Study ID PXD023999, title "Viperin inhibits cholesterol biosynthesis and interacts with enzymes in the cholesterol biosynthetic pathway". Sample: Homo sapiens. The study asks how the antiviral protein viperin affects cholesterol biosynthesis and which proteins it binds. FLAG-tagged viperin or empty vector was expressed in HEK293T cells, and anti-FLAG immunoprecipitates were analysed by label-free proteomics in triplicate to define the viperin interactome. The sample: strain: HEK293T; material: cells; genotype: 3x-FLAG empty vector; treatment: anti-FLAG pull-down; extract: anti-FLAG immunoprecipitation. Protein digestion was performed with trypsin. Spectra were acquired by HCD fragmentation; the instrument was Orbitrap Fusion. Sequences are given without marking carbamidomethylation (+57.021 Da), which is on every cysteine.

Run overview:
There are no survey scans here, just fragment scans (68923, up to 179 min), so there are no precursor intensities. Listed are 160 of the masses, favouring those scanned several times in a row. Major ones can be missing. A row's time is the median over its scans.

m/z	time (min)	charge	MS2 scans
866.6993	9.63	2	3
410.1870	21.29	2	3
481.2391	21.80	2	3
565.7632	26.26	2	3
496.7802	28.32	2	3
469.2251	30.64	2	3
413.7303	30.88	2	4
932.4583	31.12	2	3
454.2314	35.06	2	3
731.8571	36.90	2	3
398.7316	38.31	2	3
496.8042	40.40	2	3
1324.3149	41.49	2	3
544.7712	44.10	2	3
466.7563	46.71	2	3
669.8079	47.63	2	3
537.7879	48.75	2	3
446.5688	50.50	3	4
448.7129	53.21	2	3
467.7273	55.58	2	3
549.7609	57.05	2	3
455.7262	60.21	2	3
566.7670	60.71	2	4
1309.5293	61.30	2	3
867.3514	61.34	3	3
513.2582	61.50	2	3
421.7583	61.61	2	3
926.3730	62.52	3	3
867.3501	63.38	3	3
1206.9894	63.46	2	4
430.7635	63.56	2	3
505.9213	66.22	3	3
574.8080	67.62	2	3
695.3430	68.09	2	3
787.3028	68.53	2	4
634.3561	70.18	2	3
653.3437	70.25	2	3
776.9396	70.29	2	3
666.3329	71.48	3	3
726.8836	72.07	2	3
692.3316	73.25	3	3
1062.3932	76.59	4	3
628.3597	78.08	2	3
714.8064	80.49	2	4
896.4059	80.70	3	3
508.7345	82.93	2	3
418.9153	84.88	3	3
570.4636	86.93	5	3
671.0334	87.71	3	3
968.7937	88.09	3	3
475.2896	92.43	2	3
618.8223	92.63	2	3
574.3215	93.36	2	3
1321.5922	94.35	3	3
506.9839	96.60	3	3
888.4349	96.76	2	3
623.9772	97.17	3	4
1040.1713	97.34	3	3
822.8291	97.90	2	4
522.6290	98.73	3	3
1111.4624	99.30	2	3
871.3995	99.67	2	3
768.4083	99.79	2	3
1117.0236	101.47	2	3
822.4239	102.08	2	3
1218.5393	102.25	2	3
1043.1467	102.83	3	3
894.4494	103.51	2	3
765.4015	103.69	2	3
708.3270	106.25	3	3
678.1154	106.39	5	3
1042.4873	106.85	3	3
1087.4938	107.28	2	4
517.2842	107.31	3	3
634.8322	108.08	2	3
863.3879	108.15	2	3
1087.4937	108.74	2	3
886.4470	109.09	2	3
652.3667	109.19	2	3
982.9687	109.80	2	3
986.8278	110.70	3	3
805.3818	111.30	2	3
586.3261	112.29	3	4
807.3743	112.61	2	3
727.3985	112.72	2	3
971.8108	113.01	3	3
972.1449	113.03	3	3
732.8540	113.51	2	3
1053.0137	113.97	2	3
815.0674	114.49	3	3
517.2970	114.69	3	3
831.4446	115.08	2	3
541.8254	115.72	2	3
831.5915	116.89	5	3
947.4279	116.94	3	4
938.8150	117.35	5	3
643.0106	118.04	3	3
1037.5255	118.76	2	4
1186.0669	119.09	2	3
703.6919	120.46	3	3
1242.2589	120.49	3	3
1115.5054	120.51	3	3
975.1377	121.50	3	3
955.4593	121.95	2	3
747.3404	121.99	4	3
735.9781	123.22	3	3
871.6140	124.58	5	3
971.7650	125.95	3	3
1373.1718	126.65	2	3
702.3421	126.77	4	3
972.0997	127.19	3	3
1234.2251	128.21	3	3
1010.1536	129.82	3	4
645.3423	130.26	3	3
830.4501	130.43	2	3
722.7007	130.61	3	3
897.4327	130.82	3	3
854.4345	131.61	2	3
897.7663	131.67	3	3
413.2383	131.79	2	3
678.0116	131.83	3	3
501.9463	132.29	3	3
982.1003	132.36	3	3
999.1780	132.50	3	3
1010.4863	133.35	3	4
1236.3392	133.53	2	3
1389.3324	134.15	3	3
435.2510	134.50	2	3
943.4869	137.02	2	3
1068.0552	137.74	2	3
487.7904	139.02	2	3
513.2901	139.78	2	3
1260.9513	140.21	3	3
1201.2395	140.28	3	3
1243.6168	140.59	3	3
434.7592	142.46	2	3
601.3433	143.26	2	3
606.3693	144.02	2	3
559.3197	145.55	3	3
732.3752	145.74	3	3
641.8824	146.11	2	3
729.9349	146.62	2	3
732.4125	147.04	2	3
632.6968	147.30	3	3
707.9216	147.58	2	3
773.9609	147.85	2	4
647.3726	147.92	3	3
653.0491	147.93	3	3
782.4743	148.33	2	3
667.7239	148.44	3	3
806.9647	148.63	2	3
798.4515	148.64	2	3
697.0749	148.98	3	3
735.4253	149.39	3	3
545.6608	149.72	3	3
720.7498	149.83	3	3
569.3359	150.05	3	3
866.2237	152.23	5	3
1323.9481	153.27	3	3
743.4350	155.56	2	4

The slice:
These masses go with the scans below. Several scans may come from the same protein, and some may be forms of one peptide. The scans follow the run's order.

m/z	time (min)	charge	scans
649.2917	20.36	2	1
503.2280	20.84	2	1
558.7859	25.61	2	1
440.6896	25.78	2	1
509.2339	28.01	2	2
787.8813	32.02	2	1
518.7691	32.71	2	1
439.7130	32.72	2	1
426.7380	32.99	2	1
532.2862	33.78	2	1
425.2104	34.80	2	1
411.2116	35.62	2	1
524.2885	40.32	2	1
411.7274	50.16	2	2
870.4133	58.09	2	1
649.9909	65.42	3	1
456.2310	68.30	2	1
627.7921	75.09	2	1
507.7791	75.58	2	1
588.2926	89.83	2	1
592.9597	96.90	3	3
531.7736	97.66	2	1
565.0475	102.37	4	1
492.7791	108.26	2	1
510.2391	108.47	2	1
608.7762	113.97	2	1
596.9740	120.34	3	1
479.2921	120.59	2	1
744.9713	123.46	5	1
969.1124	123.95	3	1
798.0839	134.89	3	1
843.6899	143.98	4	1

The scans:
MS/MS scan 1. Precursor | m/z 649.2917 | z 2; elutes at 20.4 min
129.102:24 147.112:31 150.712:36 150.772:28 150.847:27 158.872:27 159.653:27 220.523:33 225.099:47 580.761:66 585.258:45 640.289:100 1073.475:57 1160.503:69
Annotation:
147.112,y1 +K
1073.475,y9
1160.503,y10 +S
580.761,y10++
225.099,b2 +HS
129.102,y1-H2O
640.289,parent-H2O++
ID: HSNSEHKDSEK (probable, 90%)

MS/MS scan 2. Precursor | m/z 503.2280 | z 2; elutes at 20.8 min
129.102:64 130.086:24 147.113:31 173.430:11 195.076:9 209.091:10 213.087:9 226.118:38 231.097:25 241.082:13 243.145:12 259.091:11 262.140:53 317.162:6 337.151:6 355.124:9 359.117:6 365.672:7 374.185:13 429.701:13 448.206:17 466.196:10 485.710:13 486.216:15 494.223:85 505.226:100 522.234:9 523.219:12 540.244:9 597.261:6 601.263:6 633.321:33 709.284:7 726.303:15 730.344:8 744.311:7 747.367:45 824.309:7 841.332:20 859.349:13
Annotation:
147.113,y1 +K
262.140,y2 +D
448.206,y4 +GE
505.226,y5 +G
633.321,y6 +K
317.162,y6++
747.367,y7 +N
374.185,y7++
259.091,b2 +EE
744.311,b7
859.349,b8 +D
129.102,y1-H2O
130.086,y1-NH3
730.344,y7-NH3
365.672,y7-NH3++
429.701,y8-H2O++
241.082,b2-H2O
355.124,b3-H2O
540.244,b5-H2O
597.261,b6-H2O
726.303,b7-H2O
841.332,b8-H2O
231.097,a2
494.223,parent-H2O++
243.145,internal NK
359.117,internal GGED
ID: EENKGGEDK (secure, 99%)

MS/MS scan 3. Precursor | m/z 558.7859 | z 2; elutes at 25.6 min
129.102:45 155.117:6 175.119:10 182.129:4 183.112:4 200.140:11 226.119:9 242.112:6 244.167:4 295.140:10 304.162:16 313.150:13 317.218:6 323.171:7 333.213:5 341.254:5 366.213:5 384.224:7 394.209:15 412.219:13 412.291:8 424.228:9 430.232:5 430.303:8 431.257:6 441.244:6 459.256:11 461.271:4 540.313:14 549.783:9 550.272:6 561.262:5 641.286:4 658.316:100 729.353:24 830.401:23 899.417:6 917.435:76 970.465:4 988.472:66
Annotation:
175.119,y1 +R
304.162,y2 +E
561.262,y5 +GAE
658.316,y6 +P
729.353,y7 +A
830.401,y8 +T
917.435,y9 +S
988.472,y10 +A
200.140,b2 +KA
459.256,b5 +STA
641.286,y6-NH3
899.417,y9-H2O
970.465,y10-H2O
182.129,b2-H2O
183.112,b2-NH3
441.244,b5-H2O
549.783,parent-H2O++
550.272,parent-NH3++
226.119,internal APG
ID: KASTAPGAEER (secure, 99%)

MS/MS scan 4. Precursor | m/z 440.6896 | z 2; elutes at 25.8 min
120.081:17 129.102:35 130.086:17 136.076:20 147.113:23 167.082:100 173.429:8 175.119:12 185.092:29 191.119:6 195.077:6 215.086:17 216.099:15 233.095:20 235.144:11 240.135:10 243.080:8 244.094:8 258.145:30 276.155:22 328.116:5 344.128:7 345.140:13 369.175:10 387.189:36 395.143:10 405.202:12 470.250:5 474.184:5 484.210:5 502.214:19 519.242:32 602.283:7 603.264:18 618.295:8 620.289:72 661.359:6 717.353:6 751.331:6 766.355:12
Annotation:
147.113,y1 +K
276.155,y2 +E
405.202,y3 +E
519.242,y4 +N
620.289,y5 +T
751.331,y6 +M
129.102,y1-H2O
130.086,y1-NH3
258.145,y2-H2O
387.189,y3-H2O
502.214,y4-NH3
602.283,y5-H2O
603.264,y5-NH3
243.080,b2-H2O
344.128,b3-H2O
233.095,a2
216.099,internal TN
244.094,internal NE
345.140,internal TNE
474.184,internal TNEE
ID: EMTNEEK (secure, 99%)

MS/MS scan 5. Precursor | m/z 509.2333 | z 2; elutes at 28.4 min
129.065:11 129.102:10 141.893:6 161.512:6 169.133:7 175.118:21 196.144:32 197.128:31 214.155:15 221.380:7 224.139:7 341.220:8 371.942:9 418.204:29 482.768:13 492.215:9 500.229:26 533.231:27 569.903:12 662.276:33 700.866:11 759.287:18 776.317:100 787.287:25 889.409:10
Annotation:
175.118,y1 +R
418.204,y3 +NE
533.231,y4 +D
662.276,y5 +E
776.317,y6 +N
889.409,y7 +I
759.287,y6-NH3
224.139,b2-H2O
214.155,a2
500.229,parent-H2O++
ID: QINEDNER (secure, 99%)

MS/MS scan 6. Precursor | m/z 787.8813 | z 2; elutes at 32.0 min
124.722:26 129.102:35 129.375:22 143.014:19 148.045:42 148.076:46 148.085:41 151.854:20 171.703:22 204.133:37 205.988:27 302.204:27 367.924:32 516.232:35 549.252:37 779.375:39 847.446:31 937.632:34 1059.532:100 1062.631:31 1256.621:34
Annotation:
204.133,y2 +GK
549.252,y5 +TED
847.446,y8 +KAV
1059.532,y10 +PD
516.232,b4
1256.621,b11
129.102,y1-H2O
779.375,parent-NH3++
ID: KEEEPDKAVTEDGK (probable, 90%)

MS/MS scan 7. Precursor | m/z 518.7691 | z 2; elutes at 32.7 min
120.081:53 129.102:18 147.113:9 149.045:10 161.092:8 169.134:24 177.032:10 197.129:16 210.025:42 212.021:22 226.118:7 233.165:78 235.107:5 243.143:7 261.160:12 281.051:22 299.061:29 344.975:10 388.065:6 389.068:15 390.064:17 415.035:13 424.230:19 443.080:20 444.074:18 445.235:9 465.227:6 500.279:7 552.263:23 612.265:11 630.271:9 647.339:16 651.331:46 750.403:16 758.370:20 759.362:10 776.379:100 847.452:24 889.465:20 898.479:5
Annotation:
147.113,y1 +K
647.339,y5
776.379,y6 +E
889.465,y7 +I
445.235,y7++
261.160,b2 +FI
129.102,y1-H2O
500.279,y4-H2O
758.370,y6-H2O
233.165,a2
243.143,internal NK
120.081,imm F
ID: FIEENKEK (secure, 98%)

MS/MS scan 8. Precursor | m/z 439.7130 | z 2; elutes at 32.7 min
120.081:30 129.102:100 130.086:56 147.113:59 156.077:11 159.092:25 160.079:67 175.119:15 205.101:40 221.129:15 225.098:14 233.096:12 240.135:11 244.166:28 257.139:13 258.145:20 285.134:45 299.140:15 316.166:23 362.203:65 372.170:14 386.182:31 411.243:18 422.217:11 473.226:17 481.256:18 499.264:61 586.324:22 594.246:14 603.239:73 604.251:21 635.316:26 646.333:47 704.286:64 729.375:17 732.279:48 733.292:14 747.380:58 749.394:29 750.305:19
Annotation:
147.113,y1 +K
362.203,y3 +SQ
499.264,y4 +H
646.333,y5 +F
747.380,y6 +T
233.096,b2 +MT
604.251,b5 +FHS
129.102,y1-H2O
130.086,y1-NH3
258.145,y2-NH3
481.256,y4-H2O
729.375,y6-H2O
205.101,a2
372.170,internal FHS
386.182,internal TFH
120.081,imm F
ID: MTFHSQK (secure, 99%)

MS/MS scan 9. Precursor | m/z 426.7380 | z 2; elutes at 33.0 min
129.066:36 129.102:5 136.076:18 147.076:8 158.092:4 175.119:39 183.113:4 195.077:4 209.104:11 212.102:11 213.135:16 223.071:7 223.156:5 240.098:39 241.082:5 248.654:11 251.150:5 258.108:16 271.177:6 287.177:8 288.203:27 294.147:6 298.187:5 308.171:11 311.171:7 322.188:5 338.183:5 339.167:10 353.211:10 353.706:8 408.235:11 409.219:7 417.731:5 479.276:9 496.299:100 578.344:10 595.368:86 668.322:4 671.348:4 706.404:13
Annotation:
175.119,y1 +R
288.203,y2 +I
496.299,y4 +AH
248.654,y4++
595.368,y5 +V
298.187,y5++
258.108,b2 +EQ
158.092,y1-NH3
271.177,y2-NH3
408.235,y3-NH3
479.276,y4-NH3
578.344,y5-NH3
706.404,y6-NH3
353.706,y6-NH3++
240.098,b2-H2O
241.082,b2-NH3
339.167,b3-H2O
417.731,parent-H2O++
209.104,internal AH
223.156,internal HI-CO
251.150,internal HI
308.171,internal VAH
322.188,internal AHI
ID: EQVAHIR (secure, 99%)

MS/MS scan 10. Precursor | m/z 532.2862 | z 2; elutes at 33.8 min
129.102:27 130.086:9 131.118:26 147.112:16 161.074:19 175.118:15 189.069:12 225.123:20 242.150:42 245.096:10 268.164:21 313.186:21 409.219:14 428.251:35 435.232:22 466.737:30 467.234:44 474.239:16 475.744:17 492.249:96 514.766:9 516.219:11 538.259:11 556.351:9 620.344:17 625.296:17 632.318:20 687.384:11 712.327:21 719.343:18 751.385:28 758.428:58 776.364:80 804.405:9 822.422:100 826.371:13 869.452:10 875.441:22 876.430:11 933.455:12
Annotation:
147.112,y1 +K
492.249,y4 +PM[Oxidation]T
620.344,y5 +K
751.385,y6 +M
822.422,y7 +A
475.744,y8++ +Q
242.150,b2 +IQ
313.186,b3 +A
129.102,y1-H2O
130.086,y1-NH3
428.251,y4-CH4SO
474.239,y4-H2O
687.384,y6-CH4SO
758.428,y7-CH4SO
804.405,y7-H2O
933.455,y8-NH3
466.737,y8-H2O++
467.234,y8-NH3++
225.123,b2-NH3
245.096,internal PM[Oxidation]
ID: IQAMKPM[Oxidation]TK (secure, 99%)

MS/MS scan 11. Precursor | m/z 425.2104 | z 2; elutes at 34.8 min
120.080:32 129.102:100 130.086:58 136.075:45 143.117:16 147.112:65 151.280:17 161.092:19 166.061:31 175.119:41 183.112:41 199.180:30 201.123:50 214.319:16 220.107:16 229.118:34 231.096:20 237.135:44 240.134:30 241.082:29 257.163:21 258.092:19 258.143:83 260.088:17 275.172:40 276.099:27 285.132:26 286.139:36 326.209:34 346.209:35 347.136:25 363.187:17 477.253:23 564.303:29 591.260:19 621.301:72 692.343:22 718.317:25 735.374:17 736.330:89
Annotation:
147.112,y1 +K
275.172,y2 +Q
346.209,y3 +A
477.253,y4 +M
621.301,y6 +GS
736.330,y7 +D
229.118,b2 +LD
286.139,b3 +G
129.102,y1-H2O
130.086,y1-NH3
257.163,y2-H2O
718.317,y7-H2O
201.123,a2
258.143,a3
258.092,internal GSM-H2O
260.088,internal DGS
276.099,internal GSM
347.136,internal GSMA
ID: LDGSMAQK (secure, 99%)

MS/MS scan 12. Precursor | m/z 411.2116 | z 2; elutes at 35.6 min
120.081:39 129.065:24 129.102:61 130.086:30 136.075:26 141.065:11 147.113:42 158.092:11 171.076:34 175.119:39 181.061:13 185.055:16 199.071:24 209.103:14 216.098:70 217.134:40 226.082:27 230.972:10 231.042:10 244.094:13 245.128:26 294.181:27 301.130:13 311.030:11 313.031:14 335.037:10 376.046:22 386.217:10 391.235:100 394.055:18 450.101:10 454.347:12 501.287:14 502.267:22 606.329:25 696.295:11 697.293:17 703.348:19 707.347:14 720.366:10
Annotation:
147.113,y1 +K
294.181,y2 +F
391.235,y3 +P
606.329,y5 +SQ
720.366,y6 +N
216.098,b2 +TN
129.102,y1-H2O
130.086,y1-NH3
502.267,y4-NH3
703.348,y6-NH3
199.071,b2-NH3
217.134,internal PF-CO
245.128,internal PF
120.081,imm F
ID: TNSQPFK (secure, 99%)

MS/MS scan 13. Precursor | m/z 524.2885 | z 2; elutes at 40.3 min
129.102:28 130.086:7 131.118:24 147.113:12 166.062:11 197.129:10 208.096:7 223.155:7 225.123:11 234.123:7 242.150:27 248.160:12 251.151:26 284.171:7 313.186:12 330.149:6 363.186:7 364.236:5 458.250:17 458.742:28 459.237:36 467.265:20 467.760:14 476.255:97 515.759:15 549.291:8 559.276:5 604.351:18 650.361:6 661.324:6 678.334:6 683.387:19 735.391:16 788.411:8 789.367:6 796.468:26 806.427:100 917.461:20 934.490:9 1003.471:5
Compared with scan 10, the neutral mass is about 16.00 Da lighter. The peaks in common include that scan's b2, b3 and y1. Moved by the same mass: that scan's y4 to 476.255, y5 to 604.351, y6 to 735.391, y7 to 806.427.
Annotation:
147.113,y1 +K
248.160,y2 +T
476.255,y4 +PM
604.351,y5 +K
735.391,y6 +M
806.427,y7 +A
934.490,y8 +Q
242.150,b2 +IQ
313.186,b3 +A
129.102,y1-H2O
130.086,y1-NH3
788.411,y7-H2O
917.461,y8-NH3
458.742,y8-H2O++
459.237,y8-NH3++
225.123,b2-NH3
330.149,internal PMT
ID: IQAMKPMTK (secure, 99%)

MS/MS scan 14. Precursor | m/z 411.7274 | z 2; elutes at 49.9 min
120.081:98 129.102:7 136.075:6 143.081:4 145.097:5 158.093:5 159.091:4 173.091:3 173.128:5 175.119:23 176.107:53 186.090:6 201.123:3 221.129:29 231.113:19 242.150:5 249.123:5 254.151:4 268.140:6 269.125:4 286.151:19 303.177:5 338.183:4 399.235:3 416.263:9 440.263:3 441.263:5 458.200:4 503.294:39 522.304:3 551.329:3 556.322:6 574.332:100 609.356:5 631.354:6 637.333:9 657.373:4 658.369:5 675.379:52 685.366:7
Annotation:
175.119,y1 +R
303.177,y2 +Q
416.263,y3 +I
503.294,y4 +S
574.332,y5 +A
675.379,y6 +T
249.123,b2 +FT
158.093,y1-NH3
286.151,y2-NH3
399.235,y3-NH3
556.322,y5-H2O
657.373,y6-H2O
231.113,b2-H2O
221.129,a2
145.097,internal TA-CO
173.091,internal TA
173.128,internal SI-CO
201.123,internal SI
242.150,internal IQ
120.081,imm F
ID: FTASIQR (secure, 99%)

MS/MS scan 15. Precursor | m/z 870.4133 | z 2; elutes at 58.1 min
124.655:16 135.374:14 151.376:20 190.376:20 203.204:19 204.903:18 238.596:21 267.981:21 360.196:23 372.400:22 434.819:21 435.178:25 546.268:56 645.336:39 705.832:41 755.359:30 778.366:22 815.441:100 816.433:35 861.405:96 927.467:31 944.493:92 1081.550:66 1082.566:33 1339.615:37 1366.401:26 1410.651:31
Annotation:
360.196,y3 +GQR
546.268,y5 +GE
645.336,y6 +V
815.441,y8 +GL
944.493,y9 +E
1081.550,y10 +H
1339.615,y12 +EE
1410.651,y13 +A
705.832,y13++
927.467,y9-NH3
861.405,parent-H2O++
ID: ESLAEEHEGLVGEGQR (secure, 99%)

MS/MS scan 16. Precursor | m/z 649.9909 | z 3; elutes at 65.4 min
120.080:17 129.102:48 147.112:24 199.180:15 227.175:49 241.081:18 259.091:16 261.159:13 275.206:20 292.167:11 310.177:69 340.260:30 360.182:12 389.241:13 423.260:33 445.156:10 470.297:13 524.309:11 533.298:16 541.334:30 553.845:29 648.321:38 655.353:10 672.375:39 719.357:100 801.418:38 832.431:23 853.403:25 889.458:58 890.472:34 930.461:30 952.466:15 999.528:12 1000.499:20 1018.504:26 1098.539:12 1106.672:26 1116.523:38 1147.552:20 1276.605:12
Annotation:
147.112,y1 +K
275.206,y2 +K
533.298,y4 +EE
648.321,y5 +D
719.357,y6 +A
360.182,y6++
832.431,y7 +L
889.458,y8 +G
1018.504,y9 +E
1147.552,y10 +E
1276.605,y11 +E
470.297,b4
541.334,b5 +A
672.375,b6 +M
801.418,b7 +E
930.461,b8 +E
1116.523,b10 +EG
129.102,y1-H2O
1000.499,y9-H2O
524.309,b5-NH3
655.353,b6-NH3
241.081,internal EE-H2O
259.091,internal EE
445.156,internal EEEG
ID: KLEVAMEEEGLADEEKK (secure, 99%)

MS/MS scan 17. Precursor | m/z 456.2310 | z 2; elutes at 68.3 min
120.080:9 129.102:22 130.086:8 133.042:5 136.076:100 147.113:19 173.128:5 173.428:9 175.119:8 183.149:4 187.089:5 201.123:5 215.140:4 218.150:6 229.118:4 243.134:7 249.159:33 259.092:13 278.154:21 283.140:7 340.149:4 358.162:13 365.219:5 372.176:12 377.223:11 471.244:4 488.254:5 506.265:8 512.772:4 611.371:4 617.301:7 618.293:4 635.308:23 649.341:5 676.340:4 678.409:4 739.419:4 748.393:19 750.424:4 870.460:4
Annotation:
147.113,y1 +K
278.154,y2 +M
377.223,y3 +V
506.265,y4 +E
635.308,y5 +E
748.393,y6 +L
129.102,y1-H2O
130.086,y1-NH3
488.254,y4-H2O
617.301,y5-H2O
249.159,a2
201.123,internal EV-CO
215.140,internal LE-CO
229.118,internal EV
243.134,internal LE
259.092,internal EE
340.149,internal EEV-H2O
358.162,internal EEV
372.176,internal LEE
471.244,internal LEEV
136.076,imm Y
ID: YLEEVMK (secure, 99%)

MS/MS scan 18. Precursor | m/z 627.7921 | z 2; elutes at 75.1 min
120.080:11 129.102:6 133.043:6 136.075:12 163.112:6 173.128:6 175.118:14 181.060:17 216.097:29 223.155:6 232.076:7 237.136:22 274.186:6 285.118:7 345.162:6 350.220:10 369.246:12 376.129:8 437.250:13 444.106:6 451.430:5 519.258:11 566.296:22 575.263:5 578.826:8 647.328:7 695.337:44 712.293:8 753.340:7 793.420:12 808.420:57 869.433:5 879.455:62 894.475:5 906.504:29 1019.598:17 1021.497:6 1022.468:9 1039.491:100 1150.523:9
Annotation:
175.118,y1 +R
274.186,y2 +V
437.250,y3 +Y
566.296,y4 +E
695.337,y5 +E
808.420,y6 +L
879.455,y7 +A
1039.491,y8 +C
216.097,b2 +SQ
376.129,b3 +C
1022.468,y8-NH3
1150.523,y9-NH3
575.263,y9-H2O++
232.076,internal CA
133.043,imm C(cam)
136.075,imm Y
ID: SQCALEEYVR (secure, 99%)

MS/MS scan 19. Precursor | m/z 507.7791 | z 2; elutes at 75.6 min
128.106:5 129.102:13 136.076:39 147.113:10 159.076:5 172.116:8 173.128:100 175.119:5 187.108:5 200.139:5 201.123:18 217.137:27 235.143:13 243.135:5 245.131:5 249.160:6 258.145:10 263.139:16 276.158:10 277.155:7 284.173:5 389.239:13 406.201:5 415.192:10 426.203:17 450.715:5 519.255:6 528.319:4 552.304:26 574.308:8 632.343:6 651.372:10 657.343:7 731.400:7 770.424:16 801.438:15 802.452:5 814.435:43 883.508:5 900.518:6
Annotation:
147.113,y1 +K
276.158,y2 +E
389.239,y3 +L
552.304,y4 +Y
651.372,y5 +V
814.435,y6 +Y
201.123,b2 +TV
129.102,y1-H2O
258.145,y2-H2O
173.128,a2
235.143,internal VY-CO
243.135,internal LE
249.160,internal YL-CO
263.139,internal VY
277.155,internal YL
426.203,internal YVY
136.076,imm Y
ID: TVYVYLEK (secure, 99%)

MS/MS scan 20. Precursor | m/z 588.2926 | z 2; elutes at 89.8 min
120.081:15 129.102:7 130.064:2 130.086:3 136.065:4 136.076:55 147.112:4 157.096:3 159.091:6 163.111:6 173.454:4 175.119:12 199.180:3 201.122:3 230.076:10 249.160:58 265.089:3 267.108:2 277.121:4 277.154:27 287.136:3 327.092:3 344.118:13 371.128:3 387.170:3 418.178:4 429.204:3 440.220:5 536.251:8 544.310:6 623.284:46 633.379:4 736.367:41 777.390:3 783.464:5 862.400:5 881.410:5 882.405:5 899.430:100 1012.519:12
Annotation:
175.119,y1 +R
536.251,y4 +TME
623.284,y5 +S
736.367,y6 +L
899.430,y7 +Y
1012.519,y8 +L
277.154,b2 +YL
440.220,b3 +Y
287.136,y2-NH3
418.178,y3-NH3
882.405,y7-NH3
249.160,a2
201.122,internal LS
136.076,imm Y
ID: YLYLSTMER (secure, 99%)

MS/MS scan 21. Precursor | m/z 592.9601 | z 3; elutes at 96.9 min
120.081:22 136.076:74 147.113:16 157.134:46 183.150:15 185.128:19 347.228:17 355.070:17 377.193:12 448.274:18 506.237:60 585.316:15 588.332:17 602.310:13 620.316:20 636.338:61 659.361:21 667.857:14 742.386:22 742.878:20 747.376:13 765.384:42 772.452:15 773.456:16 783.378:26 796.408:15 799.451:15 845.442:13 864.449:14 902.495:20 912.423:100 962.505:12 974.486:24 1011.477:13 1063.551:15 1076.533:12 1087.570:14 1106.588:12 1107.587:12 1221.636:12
Annotation:
147.113,y1 +K
347.228,y3 +SL
448.274,y4 +T
636.338,y6 +GM
765.384,y7 +E
864.449,y8 +V
1076.533,y10 +PD
742.386,y14++
747.376,y7-H2O
377.193,internal YGR
136.076,imm Y
ID: [Carbamyl]-SYGRPPPDVEGMTSLK (probable, 85%)

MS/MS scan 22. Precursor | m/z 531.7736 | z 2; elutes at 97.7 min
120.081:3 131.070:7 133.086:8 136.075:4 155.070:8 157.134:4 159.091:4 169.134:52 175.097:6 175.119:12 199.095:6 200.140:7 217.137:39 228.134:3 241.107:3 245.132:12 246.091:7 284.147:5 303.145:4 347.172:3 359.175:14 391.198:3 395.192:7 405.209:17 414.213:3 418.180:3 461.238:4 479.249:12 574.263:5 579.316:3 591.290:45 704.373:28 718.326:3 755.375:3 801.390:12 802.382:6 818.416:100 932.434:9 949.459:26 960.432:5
Annotation:
175.119,y1 +R
405.209,y3 +TE
591.290,y4 +W
704.373,y5 +L
818.416,y6 +N
949.459,y7 +M
245.132,b2 +LM
359.175,b3 +N
574.263,y4-NH3
801.390,y6-NH3
932.434,y7-NH3
217.137,a2
200.140,internal NL-CO
228.134,internal NL
246.091,internal MN
414.213,internal NLW
159.091,imm W
ID: LMNLWTER (secure, 99%)

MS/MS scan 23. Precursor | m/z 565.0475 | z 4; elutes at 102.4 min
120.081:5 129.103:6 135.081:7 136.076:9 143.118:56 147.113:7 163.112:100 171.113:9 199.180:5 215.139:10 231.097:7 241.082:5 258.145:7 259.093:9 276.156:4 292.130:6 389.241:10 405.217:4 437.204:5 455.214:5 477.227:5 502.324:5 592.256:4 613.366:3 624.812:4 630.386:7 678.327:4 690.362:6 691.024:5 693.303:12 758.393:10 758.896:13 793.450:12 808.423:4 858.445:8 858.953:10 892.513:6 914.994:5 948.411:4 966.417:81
Annotation:
147.113,y1 +K
276.156,y2 +E
389.241,y3 +L
502.324,y4 +I
630.386,y5 +Q
793.450,y6 +Y
892.513,y7 +V
758.393,y12++
858.445,y14++ +TV
914.994,y15++ +I
171.113,b2 +GL
129.103,y1-H2O
258.145,y2-H2O
143.118,a2
405.217,internal YQI
136.076,imm Y
758.896,y12++ iso1
858.953,y14++ iso1
ID: GLEEITVHNKDEVYQILEK (secure, 99%)

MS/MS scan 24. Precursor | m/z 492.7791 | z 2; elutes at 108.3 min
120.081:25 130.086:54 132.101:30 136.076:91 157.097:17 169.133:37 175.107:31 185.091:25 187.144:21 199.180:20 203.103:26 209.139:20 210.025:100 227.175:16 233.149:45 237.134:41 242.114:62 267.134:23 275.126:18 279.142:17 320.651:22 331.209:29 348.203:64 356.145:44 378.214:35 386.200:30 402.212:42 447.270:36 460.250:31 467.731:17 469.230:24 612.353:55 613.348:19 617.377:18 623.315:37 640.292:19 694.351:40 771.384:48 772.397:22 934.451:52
Annotation: none made
ID: not identified

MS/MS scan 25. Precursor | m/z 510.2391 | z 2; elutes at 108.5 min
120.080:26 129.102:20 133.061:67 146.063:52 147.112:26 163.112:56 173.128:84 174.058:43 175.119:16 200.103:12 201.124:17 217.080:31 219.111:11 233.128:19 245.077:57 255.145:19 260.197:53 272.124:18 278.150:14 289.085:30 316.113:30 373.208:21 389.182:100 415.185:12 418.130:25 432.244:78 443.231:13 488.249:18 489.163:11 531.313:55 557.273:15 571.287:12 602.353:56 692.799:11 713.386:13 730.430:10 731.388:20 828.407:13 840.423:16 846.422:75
Annotation:
147.112,y1 +K
260.197,y2 +L
432.244,y4 +GD
531.313,y5 +V
602.353,y6 +A
731.388,y7 +E
846.422,y8 +D
174.058,b1 +[Acetyl]-M
289.085,b2 +D
418.130,b3 +E
489.163,b4 +A
129.102,y1-H2O
713.386,y7-H2O
828.407,y8-H2O
146.063,a1
217.080,internal DE-CO
245.077,internal DE
272.124,internal VGD
316.113,internal DEA
415.185,internal DEAV
ID: [Acetyl]-MDEAVGDLK (secure, 99%)

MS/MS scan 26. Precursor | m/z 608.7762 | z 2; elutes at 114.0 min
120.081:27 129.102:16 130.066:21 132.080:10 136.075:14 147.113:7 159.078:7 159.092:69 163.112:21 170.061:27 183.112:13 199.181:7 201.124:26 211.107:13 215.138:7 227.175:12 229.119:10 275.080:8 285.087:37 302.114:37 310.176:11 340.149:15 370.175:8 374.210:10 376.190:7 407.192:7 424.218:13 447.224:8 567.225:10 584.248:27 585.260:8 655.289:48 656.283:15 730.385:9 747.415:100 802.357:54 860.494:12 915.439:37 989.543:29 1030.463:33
Annotation:
147.113,y1 +K
310.176,y2 +Y
424.218,y3 +N
584.248,y4 +C
655.289,y5 +A
802.357,y6 +F
915.439,y7 +L
1030.463,y8 +D
302.114,b2 +WD
129.102,y1-H2O
407.192,y3-NH3
567.225,y4-NH3
201.124,internal DL-CO
229.119,internal DL
275.080,internal CN
376.190,internal DLF
447.224,internal DLFA
120.081,imm F
136.075,imm Y
159.092,imm W
ID: WDLFACNYK (secure, 99%)

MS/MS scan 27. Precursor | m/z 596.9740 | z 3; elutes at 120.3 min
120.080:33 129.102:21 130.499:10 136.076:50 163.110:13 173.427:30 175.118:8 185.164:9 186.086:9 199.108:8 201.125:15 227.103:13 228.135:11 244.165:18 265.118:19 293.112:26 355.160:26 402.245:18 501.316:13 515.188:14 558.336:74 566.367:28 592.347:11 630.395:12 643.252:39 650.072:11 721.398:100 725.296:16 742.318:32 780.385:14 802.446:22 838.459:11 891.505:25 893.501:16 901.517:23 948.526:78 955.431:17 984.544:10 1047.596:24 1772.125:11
Annotation:
175.118,y1 +R
402.245,y3 +LN
501.316,y4 +V
558.336,y5 +G
721.398,y6 +Y
891.505,y8 +GI
948.526,y9 +G
1047.596,y10 +V
515.188,b4
643.252,b5 +Q
742.318,b6 +V
955.431,b9 +VGG
725.296,b6-NH3
199.108,internal PE-CO
227.103,internal PE
228.135,internal QV
355.160,internal PEQ
136.076,imm Y
ID: QCPEQVVGGIYGVLNR (secure, 99%)

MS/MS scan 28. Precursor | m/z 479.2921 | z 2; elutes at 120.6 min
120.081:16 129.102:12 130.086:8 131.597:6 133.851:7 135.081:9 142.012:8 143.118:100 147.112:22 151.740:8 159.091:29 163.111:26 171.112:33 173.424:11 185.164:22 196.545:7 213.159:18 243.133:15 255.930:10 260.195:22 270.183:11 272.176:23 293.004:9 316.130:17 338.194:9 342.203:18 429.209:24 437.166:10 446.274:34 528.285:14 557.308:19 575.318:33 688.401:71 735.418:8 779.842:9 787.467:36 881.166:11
Annotation:
147.112,y1 +K
260.195,y2 +I
446.274,y3 +W
575.318,y4 +E
688.401,y5 +L
787.467,y6 +V
171.112,b2 +GL
270.183,b3 +V
129.102,y1-H2O
130.086,y1-NH3
557.308,y4-H2O
143.118,a2
185.164,internal LV-CO
213.159,internal LV
243.133,internal LE
316.130,internal EW
342.203,internal VLE
429.209,internal LEW
159.091,imm W
ID: GLVLEWIK (secure, 99%)

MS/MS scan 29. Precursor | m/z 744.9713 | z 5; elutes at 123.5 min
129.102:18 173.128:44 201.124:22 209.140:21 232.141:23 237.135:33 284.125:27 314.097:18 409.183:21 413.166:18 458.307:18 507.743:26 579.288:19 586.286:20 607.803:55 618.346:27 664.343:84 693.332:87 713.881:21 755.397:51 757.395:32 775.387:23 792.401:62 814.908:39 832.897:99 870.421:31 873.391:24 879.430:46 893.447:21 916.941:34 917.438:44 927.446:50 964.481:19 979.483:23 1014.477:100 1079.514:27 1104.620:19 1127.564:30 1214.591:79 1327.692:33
Annotation:
232.141,y2 +GR
458.307,y4 +II
618.346,y5 +C
755.397,y6 +H
870.421,y7 +D
927.446,y8 +G
1014.477,y9 +S
507.743,y9++
1127.564,y10 +L
1214.591,y11 +S
607.803,y11++
1327.692,y12 +I
664.343,y12++
713.881,y13++ +V
757.395,y14++ +S
814.908,y15++ +D
879.430,y16++ +E
979.483,y18++ +SI
237.135,b2 +HV
409.183,b4 +GD
579.288,b6 +LG
693.332,b7 +N
792.401,b8 +V
893.447,b9 +T
964.481,b10 +A
1079.514,b11 +D
775.387,b16++
832.897,b17++ +D
916.941,b19-H2O++
917.438,b19-NH3++
209.140,a2
173.128,internal VT-CO
201.124,internal VT
ID: HVGDLGNVTADKDGVADVSIEDSVISLSGDHCIIGR (secure, 99%)

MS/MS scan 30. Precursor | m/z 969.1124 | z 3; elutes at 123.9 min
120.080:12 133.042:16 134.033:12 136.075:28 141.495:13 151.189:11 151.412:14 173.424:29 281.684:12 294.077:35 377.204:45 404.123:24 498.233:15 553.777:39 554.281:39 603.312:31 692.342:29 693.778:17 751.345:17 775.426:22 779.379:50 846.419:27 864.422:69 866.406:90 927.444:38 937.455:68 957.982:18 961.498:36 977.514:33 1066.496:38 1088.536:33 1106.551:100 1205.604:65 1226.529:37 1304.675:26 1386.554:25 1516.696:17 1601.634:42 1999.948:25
Annotation:
377.204,y3 +TEK
692.342,y6 +SDI
779.379,y7 +S
866.406,y8 +S
937.455,y9 +A
1066.496,y10 +E
1226.529,y11 +C
1386.554,y12 +C
693.778,y12++
1601.634,y14 +SQ
751.345,b6
864.422,b7 +L
977.514,b8 +L
1106.551,b9 +E
553.777,b9++
1205.604,b10 +V
603.312,b10++
1304.675,b11 +V
846.419,b7-H2O
1088.536,b9-H2O
133.042,imm C(cam)
554.281,b9++ iso1
ID: EQELHNLLEVVSQCCEASSSDITEK (secure, 99%)

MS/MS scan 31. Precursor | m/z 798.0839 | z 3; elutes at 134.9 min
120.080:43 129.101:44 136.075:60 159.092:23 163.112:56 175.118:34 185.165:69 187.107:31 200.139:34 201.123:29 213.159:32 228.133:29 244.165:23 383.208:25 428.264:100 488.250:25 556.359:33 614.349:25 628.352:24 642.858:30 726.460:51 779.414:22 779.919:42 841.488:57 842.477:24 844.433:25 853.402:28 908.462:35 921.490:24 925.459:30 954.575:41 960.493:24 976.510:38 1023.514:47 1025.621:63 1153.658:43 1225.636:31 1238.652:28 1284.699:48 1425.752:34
Annotation:
175.118,y1 +R
428.264,y4 +PGV
556.359,y5 +K
726.460,y7 +AV
841.488,y8 +D
954.575,y9 +I
1025.621,y10 +A
1153.658,y11 +Q
1284.699,y12 +M
642.858,y12++
779.414,y14++ +CL
925.459,y16++ +YE
213.159,b2 +LV
185.165,a2
200.139,internal VQ-CO
228.133,internal VQ
136.075,imm Y
ID: LVQTTYECLMQAIDAVKPGVR (secure, 99%)

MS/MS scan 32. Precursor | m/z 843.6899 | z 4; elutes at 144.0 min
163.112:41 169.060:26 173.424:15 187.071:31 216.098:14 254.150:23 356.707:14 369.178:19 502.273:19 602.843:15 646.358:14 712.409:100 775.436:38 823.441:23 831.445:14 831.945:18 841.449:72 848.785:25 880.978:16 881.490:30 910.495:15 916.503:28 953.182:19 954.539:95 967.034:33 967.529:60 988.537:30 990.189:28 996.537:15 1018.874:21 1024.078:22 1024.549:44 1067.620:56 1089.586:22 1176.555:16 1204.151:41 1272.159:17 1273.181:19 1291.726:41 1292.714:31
Annotation:
502.273,y5
712.409,y7 +PL
356.707,y7++
841.449,y8 +E
954.539,y9 +I
1067.620,y10 +L
602.843,y11++ +H
1291.726,y12 +S
646.358,y12++
831.445,y15++ +QEI
880.978,y16++ +V
916.503,y17++ +A
967.034,y18++ +T
1272.159,y23++
187.071,b2 +EG
823.441,y8-H2O
169.060,b2-H2O
369.178,b4-H2O
1176.555,b11-H2O
216.098,internal SQ
831.945,y15++ iso1
967.529,y18++ iso1
ID: EGISQEALHTQMLTAVQEISHLIEPLANAAR at M+1 (uncertain, 55%) / EGISQEALHTQMLTAVQ[Deamidated]EISHLIEPLANAAR (outside chance, 25%)
A deamidated peptide is hard to tell from a heavier isotope of the unmodified one.

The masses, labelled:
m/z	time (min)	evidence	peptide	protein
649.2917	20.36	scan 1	HSNSEHKDSEK	TOP1
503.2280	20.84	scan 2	EENKGGEDK	YWHAE
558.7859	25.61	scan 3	KASTAPGAEER	a variant or close relative of ARL6IP4
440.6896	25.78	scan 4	EMTNEEK	TOP1
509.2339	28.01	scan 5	QINEDNER	DHX38
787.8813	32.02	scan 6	KEEEPDKAVTEDGK	DHX38
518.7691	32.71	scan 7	FIEENKEK	SMC4
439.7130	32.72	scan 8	MTFHSQK	KIF11
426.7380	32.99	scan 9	EQVAHIR	STK38L
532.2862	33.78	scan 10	IQAMKPM[Oxidation]TK	ARL6IP4
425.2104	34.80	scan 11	LDGSMAQK	HLTF
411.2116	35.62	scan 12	TNSQPFK	MID1 (or a close relative)
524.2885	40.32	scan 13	IQAMKPMTK	ARL6IP4
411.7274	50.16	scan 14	FTASIQR	SMC4
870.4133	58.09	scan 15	ESLAEEHEGLVGEGQR	CPSF1
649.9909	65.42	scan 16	KLEVAMEEEGLADEEKK	STK38L
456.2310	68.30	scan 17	YLEEVMK	PGM3
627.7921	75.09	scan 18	SQCALEEYVR	NR2F2 (or a close relative)
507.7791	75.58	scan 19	TVYVYLEK	STAG2
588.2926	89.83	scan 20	YLYLSTMER	CPSF1
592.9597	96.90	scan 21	[Carbamyl]-SYGRPPPDVEGMTSLK	SRSF2
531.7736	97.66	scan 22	LMNLWTER	KIF11
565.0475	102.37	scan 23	GLEEITVHNKDEVYQILEK	KIF11
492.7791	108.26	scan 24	unassigned	-
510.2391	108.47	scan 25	[Acetyl]-MDEAVGDLK	TRIP13
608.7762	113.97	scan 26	WDLFACNYK	STAG2
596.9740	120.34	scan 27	QCPEQVVGGIYGVLNR	EEF2
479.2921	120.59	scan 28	GLVLEWIK	PSAT1
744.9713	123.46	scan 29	HVGDLGNVTADKDGVADVSIEDSVISLSGDHCIIGR	SOD1
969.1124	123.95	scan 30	EQELHNLLEVVSQCCEASSSDITEK	KIF11
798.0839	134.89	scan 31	LVQTTYECLMQAIDAVKPGVR	METAP1
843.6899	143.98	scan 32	EGISQEALHTQMLTAVQEISHLIEPLANAAR at M+1 (uncertain)	TLN1

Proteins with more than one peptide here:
- Scans 1 and 4: 2 peptides of DNA topoisomerase 1 (TOP1, P11387). These scans cover residues 49-59 and 285-291 of its 765 residues.
- Scans 3, 10 and 13: 2 peptides of ADP-ribosylation factor-like protein 6-interacting protein 4 (ARL6IP4, Q66PJ3) or of its close relatives.
- Scans 5 and 6: 2 peptides of Pre-mRNA-splicing factor ATP-dependent RNA helicase PRP16 (DHX38, Q92620). These scans cover residues 369-376 and 483-496 of its 1227 residues.
- Scans 7 and 14: 2 peptides of Structural maintenance of chromosomes protein 4 (SMC4, Q9NTJ3). These scans cover residues 382-389 and 821-827 of its 1288 residues.
- Scans 8, 22, 23 and 30: 4 peptides of Kinesin-like protein KIF11 (KIF11, P52732). These scans cover residues 198-216, 725-732, 765-771 and 841-865 of its 1056 residues.
- Scans 9 and 16: 2 peptides of Serine/threonine-protein kinase 38-like (STK38L, Q9Y2H1). These scans cover residues 48-64 and 130-136 of its 464 residues.
- Scans 15 and 20: 2 peptides of Cleavage and polyadenylation specificity factor subunit 1 (CPSF1, Q10570). These scans cover residues 167-182 and 1407-1415 of its 1443 residues.
- Scans 19 and 26: 2 peptides of Cohesin subunit SA-2 (STAG2, Q8N3U4). These scans cover residues 706-714 and 1017-1024 of its 1231 residues.